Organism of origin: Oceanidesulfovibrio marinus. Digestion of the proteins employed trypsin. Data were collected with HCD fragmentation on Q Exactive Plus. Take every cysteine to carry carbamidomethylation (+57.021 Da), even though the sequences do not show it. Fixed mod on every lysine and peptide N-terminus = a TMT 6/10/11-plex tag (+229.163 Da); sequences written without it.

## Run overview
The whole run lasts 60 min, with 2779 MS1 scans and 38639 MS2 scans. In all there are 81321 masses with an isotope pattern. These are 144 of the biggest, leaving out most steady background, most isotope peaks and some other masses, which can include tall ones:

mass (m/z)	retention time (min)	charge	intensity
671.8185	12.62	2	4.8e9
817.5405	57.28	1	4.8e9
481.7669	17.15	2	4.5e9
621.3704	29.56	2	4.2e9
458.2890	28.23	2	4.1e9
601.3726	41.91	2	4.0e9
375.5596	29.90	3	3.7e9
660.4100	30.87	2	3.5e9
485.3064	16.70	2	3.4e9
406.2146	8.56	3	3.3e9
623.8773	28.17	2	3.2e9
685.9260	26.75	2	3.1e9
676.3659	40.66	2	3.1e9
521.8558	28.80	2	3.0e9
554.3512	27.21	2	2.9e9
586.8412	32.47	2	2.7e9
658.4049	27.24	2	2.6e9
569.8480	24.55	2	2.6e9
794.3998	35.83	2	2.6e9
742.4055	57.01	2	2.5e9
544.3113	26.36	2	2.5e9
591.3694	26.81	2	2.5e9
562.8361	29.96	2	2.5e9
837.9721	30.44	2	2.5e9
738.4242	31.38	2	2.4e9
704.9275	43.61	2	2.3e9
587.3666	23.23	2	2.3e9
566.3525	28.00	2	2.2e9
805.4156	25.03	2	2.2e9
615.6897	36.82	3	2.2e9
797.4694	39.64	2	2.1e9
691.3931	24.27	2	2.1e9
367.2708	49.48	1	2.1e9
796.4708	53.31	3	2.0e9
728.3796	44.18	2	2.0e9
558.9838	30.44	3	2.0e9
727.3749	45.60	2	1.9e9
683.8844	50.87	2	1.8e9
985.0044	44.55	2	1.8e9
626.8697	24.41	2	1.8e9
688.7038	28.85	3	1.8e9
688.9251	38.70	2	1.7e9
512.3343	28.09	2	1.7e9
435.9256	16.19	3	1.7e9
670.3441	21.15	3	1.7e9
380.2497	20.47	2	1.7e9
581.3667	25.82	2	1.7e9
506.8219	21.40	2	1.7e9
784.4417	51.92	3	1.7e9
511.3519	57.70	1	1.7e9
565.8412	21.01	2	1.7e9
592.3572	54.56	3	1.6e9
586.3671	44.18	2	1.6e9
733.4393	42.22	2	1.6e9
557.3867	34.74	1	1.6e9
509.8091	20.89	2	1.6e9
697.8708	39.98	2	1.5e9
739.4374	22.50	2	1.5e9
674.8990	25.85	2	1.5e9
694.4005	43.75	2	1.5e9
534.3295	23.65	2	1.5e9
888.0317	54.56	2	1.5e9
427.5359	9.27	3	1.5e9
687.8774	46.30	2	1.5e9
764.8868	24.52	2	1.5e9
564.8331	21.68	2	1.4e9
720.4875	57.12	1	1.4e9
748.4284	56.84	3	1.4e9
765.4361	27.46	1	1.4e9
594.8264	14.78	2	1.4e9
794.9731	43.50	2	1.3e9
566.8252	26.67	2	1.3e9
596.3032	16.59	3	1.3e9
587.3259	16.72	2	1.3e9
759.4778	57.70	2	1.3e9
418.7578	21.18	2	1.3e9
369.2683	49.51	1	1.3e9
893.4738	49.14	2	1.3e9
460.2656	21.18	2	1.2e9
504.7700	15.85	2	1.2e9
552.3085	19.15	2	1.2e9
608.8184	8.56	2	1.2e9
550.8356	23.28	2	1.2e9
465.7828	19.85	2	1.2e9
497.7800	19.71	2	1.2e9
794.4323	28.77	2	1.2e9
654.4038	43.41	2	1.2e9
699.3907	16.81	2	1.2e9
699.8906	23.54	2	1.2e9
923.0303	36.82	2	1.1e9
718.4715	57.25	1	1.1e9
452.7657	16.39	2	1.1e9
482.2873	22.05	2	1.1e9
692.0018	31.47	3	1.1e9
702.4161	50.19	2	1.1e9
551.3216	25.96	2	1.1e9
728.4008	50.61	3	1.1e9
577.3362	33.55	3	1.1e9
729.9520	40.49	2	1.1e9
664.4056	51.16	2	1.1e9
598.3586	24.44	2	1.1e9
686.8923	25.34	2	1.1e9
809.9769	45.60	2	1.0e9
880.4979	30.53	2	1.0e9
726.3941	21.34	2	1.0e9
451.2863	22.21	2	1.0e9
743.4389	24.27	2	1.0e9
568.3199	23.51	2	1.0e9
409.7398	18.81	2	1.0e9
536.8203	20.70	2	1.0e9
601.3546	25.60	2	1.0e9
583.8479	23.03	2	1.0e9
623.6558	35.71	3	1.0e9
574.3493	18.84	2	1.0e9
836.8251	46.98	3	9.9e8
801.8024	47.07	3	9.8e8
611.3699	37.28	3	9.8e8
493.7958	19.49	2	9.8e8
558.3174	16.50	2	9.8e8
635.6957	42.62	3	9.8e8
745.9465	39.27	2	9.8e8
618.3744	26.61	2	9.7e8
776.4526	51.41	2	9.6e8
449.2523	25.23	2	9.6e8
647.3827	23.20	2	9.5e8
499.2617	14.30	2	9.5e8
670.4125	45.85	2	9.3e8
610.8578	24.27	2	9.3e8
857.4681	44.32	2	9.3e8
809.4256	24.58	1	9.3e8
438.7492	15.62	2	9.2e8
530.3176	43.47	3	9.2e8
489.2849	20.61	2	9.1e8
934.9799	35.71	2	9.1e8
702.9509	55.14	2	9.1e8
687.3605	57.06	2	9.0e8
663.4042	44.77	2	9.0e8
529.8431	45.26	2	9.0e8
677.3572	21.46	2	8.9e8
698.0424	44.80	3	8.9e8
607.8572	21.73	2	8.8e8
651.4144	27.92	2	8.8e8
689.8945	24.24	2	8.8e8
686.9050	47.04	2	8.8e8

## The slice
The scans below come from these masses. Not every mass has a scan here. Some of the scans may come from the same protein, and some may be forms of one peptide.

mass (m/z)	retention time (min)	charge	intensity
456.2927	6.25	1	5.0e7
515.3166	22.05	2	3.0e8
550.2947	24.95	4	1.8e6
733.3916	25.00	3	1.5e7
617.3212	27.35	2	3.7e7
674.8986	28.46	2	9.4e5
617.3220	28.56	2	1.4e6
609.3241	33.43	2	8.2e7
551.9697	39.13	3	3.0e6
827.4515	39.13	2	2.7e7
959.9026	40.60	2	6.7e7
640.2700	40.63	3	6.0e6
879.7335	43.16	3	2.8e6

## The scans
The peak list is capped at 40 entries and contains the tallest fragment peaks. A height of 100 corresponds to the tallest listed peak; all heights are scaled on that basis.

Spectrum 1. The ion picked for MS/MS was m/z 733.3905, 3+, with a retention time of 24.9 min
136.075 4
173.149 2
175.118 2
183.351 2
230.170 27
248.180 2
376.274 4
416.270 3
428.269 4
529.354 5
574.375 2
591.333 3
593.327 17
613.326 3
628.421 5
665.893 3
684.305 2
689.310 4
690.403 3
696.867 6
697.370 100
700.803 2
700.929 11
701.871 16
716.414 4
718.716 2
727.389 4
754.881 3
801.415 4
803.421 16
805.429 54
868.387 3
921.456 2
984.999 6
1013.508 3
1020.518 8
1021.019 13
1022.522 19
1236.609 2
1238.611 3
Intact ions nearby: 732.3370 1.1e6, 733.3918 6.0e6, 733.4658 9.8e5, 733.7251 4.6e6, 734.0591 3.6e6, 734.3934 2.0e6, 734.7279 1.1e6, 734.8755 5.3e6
Best match: PTYVDPAKCDGCK
Est. probability: 0.99
Explained peaks:
y1 +K	376.274
y3 +GC	593.327
y5 +CD	868.387
y6++ +K	613.326
y8++ +PA	697.370
y9++ +D	754.881
b2 +PT	428.269
b3 +Y	591.333
b4 +V	690.403
b5 +D	805.429
b8++ +PAK	665.893
b10++ +CD	803.421
precursor-H2O+++	727.389
internal-PAKCD	801.415
Imm-Y	136.075
cleaved tag	230.170

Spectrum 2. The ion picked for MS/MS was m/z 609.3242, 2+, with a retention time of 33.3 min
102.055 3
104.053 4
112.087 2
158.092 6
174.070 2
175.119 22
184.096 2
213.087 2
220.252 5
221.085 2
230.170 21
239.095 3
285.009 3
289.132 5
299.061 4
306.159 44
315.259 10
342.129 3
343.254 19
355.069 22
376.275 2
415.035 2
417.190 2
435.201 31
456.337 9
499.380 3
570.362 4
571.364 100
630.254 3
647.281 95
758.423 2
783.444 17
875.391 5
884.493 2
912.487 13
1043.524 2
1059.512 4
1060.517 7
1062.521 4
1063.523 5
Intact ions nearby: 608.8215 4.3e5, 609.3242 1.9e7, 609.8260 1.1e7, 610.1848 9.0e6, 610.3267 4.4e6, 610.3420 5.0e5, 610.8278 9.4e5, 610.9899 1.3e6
Best match: ILDPDEMR
Est. probability: 0.99
Explained peaks:
y1 +R	175.119
y2 +M	306.159
y3 +E	435.201
y5 +PD	647.281
y7 +LD	875.391
b1 +I	343.254
b2 +L	456.337
b3 +D	571.364
b5 +PD	783.444
b6 +E	912.487
b7 +M	1043.524
y1-NH3	158.092
y2-NH3	289.132
y3-H2O	417.190
y5-NH3	630.254
a1	315.259
a6	884.493
internal-DP	213.087
internal-PDE	342.129
Imm-E	102.055
Imm-M	104.053
Imm-R-NH3	112.087
cleaved tag	230.170

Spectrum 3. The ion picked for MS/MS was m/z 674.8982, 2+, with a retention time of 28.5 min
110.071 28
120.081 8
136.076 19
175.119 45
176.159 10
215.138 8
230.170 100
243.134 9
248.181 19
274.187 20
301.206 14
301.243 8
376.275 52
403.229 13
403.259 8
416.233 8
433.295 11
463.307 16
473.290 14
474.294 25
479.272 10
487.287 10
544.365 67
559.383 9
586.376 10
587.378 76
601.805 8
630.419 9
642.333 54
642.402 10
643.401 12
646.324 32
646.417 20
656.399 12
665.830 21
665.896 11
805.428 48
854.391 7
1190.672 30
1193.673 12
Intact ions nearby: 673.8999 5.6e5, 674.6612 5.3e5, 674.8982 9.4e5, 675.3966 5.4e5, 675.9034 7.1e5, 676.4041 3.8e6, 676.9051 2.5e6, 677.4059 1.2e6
Best match: PTYVDPAK
Est. probability: 0.90
Explained peaks:
y1 +K	376.275
y3 +PA	544.365
b5	805.428
precursor-H2O++	665.896
Imm-Y	136.076
cleaved tag	230.170

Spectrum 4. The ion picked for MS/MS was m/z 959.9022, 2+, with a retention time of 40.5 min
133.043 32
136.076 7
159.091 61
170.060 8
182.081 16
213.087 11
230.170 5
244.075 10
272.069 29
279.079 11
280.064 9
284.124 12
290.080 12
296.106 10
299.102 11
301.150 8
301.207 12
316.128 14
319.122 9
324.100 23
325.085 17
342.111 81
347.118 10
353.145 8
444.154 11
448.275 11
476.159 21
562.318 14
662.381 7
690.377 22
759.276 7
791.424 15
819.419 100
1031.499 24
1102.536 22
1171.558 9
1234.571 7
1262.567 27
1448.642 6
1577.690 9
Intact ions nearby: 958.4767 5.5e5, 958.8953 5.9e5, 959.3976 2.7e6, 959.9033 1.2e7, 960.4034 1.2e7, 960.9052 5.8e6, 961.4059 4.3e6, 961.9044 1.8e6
Best match: AFNQEPDACWECY
Est. probability: 0.99
Explained peaks:
y1 +Y	182.081
y2 +C	342.111
b1 +A	301.207
b2 +F	448.275
b3 +N	562.318
b4 +Q	690.377
b5 +E	819.419
b7 +PD	1031.499
b8 +A	1102.536
b9 +C	1262.567
b10 +W	1448.642
b11 +E	1577.690
y2-H2O	324.100
a4	662.381
a5	791.424
a9	1234.571
internal-PD	213.087
internal-EC-H2O	272.069
internal-PDA	284.124
internal-EC	290.080
internal-WE	316.128
internal-CW-CO	319.122
internal-CW	347.118
internal-PDAC	444.154
internal-CWE	476.159
internal-PDACWE	759.276
Imm-C(cam)	133.043
Imm-Y	136.076
Imm-W	159.091
cleaved tag	230.170

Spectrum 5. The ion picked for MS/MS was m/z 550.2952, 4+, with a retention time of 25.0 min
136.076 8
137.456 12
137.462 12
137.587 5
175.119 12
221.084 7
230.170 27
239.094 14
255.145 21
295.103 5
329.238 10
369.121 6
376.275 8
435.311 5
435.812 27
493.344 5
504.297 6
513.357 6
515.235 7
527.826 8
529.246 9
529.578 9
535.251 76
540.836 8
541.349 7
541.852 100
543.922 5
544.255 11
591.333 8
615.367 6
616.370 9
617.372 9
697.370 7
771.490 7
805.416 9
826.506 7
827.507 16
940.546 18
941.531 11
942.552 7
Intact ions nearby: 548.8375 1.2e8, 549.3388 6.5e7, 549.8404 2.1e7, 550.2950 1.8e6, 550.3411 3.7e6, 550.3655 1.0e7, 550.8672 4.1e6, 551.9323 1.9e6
Same neutral mass as scan 1, at another charge and at about the same time. Shared peaks include scan 1's b3, b5, y1 and y8++.
Best match: PTYVDPAKCDGCK
Est. probability: 0.90
Explained peaks:
y1 +K	376.275
y8++	697.370
b3 +PTY	591.333
b5 +VD	805.416
Imm-Y	136.076
cleaved tag	230.170

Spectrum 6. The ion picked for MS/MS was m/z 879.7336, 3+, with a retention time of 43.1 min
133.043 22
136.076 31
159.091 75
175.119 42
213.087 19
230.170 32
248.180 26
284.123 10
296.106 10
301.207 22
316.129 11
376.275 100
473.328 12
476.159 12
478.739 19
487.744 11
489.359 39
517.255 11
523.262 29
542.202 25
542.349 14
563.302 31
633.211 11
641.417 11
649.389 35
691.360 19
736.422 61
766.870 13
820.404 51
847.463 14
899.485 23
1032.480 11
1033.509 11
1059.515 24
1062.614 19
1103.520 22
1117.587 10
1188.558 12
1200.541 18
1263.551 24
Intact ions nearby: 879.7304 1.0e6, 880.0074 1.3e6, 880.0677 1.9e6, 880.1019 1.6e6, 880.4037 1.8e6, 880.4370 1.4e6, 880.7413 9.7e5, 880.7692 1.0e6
Best match: AFN[Deamidated]QEPDACWECYSCIK
Est. probability: 0.95
Explained peaks:
y1 +K	376.275
y2 +I	489.359
y3 +C	649.389
y4 +S	736.422
y5 +Y	899.485
y6 +C	1059.515
y7 +E	1188.558
b1 +A	301.207
b3 +FN[Deamidated]	563.302
b4 +Q	691.360
b5 +E	820.404
b7 +PD	1032.480
b8 +A	1103.520
b9 +C	1263.551
internal-PD	213.087
internal-PDA	284.123
internal-WE	316.129
internal-CWE	476.159
Imm-C(cam)	133.043
Imm-Y	136.076
Imm-W	159.091
cleaved tag	230.170

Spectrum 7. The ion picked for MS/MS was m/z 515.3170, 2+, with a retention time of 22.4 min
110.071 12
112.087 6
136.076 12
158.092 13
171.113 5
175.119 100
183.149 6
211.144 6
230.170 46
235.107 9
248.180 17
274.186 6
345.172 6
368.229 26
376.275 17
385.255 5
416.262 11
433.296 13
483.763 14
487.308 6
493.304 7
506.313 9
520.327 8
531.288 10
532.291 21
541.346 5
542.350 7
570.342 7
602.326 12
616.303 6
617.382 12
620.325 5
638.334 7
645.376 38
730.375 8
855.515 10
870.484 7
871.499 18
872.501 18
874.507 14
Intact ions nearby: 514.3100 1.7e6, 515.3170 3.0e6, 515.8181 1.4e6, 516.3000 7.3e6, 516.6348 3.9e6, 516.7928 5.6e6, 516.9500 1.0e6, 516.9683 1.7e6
Best match: unknown

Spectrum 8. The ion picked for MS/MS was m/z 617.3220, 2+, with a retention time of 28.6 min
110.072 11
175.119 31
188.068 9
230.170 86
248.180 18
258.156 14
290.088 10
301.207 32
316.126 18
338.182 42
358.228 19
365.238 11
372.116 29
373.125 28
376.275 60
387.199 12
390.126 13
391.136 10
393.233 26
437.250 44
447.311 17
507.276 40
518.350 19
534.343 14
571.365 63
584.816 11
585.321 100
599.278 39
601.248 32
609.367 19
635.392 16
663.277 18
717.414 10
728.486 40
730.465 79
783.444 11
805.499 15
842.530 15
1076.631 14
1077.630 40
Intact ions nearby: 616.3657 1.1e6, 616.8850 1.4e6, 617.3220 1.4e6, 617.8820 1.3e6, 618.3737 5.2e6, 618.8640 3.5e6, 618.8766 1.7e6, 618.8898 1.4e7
Best match: ILDPDEM[Oxidation]R
Est. probability: 0.45
Explained peaks:
y1 +R	175.119
y5	663.277
b3 +ILD	571.365
b5 +PD	783.444
y2-CH4SO	258.156
y3-CH4SO	387.199
y5-CH4SO	599.278
precursor-CH4SO++	585.321
cleaved tag	230.170

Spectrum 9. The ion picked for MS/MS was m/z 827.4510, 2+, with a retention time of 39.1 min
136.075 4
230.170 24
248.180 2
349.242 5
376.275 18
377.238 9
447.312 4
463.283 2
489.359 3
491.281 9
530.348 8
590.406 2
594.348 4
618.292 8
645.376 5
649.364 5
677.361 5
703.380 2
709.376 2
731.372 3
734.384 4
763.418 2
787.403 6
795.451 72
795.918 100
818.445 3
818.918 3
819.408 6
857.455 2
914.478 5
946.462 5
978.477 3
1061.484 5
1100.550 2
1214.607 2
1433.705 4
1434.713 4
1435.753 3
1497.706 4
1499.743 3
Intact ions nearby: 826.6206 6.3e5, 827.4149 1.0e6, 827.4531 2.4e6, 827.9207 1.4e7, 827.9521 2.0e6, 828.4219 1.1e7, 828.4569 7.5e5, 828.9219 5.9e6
Best match: GSEDIM[Oxidation]WTIK
Est. probability: 0.90
Explained peaks:
y1 +K	376.275
y2 +I	489.359
y3 +T	590.406
b4	618.292
b5 +I	731.372
a5	703.380
precursor-CH4SO++	795.451
precursor-H2O++	818.445
cleaved tag	230.170
Looks chimeric with: FNWGPDDM[Oxidation]AK (2+), giving y2 447.312, b2 491.281, y3 594.348, b3 677.361, y4 709.376, b4 734.384, b6 946.462, y7 978.477, b7 1061.484

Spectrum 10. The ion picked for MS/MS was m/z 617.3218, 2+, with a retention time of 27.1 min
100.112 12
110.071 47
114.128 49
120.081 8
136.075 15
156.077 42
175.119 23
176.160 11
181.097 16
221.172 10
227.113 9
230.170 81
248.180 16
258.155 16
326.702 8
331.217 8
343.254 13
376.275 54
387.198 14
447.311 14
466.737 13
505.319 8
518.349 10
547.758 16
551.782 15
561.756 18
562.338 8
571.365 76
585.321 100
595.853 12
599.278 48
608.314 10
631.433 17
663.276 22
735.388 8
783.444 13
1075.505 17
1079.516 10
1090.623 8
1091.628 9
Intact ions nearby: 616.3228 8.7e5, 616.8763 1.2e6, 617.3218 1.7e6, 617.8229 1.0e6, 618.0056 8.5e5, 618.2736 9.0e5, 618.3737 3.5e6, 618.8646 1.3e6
Relative to scan 2, this peptide measures about 16.00 Da heavier. Recurring here: scan 2's b1, b3, b5 and y1. Shifted by that mass: that scan's y5 to 663.276.
Best match: ILDPDEM[Oxidation]R
Est. probability: 0.98
Explained peaks:
y1 +R	175.119
y5	663.276
b1 +I	343.254
b3 +LD	571.365
b5 +PD	783.444
y2-CH4SO	258.155
y3-CH4SO	387.198
y5-CH4SO	599.278
precursor-CH4SO++	585.321
precursor-H2O++	608.314
cleaved tag	230.170

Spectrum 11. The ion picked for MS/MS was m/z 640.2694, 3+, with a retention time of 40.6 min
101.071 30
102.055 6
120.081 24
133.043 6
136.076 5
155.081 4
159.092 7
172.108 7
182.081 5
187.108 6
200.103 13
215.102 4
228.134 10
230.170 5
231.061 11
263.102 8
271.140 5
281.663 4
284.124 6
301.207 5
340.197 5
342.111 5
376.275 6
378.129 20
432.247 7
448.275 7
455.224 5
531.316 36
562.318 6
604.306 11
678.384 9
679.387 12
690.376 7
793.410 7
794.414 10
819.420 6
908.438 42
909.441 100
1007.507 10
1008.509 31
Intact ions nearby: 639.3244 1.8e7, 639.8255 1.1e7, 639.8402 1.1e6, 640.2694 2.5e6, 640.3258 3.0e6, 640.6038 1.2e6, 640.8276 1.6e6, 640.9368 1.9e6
The same neutral mass as scan 4, at another charge and at about the same time. The peaks in common include that scan's b1, b2, b3, b4, b5, y1 and y2.
Best match: AFNQEPDACWECY
Est. probability: 0.90
Explained peaks:
y1 +Y	182.081
y2 +C	342.111
b1 +A	301.207
b2 +F	448.275
b3 +N	562.318
b4 +Q	690.376
b5 +E	819.420
Imm-Q	101.071
Imm-E	102.055
Imm-F	120.081
Imm-C(cam)	133.043
Imm-Y	136.076
Imm-W	159.092
cleaved tag	230.170

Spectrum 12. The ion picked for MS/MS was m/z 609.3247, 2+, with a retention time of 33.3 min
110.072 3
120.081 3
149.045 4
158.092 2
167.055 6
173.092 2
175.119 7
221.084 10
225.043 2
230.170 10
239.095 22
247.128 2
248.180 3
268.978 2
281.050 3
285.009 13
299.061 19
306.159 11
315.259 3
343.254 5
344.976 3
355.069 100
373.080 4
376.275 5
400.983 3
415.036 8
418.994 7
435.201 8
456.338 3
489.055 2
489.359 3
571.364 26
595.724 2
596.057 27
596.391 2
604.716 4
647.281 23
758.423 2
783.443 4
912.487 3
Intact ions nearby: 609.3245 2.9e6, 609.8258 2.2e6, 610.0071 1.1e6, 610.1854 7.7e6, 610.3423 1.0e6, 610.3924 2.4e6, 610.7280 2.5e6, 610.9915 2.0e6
The same precursor as scan 2 and at about the same time. The peaks in common include scan 2's b2, b3, b5, b6, y1, y2, y3 and y5.
Best match: ILDPDEMR
Est. probability: 0.99
Explained peaks:
y1 +R	175.119
y2 +M	306.159
y3 +E	435.201
y5 +PD	647.281
b1 +I	343.254
b2 +L	456.338
b3 +D	571.364
b5 +PD	783.443
b6 +E	912.487
y1-NH3	158.092
a1	315.259
cleaved tag	230.170

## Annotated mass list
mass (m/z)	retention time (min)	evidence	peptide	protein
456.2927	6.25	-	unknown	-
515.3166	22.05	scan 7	unknown	-
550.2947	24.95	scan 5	PTYVDPAKCDGCK	aprB
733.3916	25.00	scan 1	PTYVDPAKCDGCK	aprB
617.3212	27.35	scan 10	ILDPDEM[Oxidation]R	aprB
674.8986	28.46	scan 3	PTYVDPAK	aprB
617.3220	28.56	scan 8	ILDPDEM[Oxidation]R (only a guess)	aprB, if the peptide is right
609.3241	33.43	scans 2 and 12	ILDPDEMR	aprB
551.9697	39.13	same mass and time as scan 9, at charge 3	GSEDIM[Oxidation]WTIK	aprB
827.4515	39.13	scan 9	GSEDIM[Oxidation]WTIK	aprB
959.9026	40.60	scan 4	AFNQEPDACWECY	aprB
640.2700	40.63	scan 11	AFNQEPDACWECY	aprB
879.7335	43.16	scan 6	AFN[Deamidated]QEPDACWECYSCIK	aprB

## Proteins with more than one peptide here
- Scans 1, 2, 3, 4, 5, 6, 9, 10, 11 and 12: 6 peptides of Adenylyl-sulfate reductase subunit beta (aprB, A0A6P1ZM66). These scans cover residues 2-14, 31-55 and 82-91 of its 167 residues. Scan 8 may belong here too.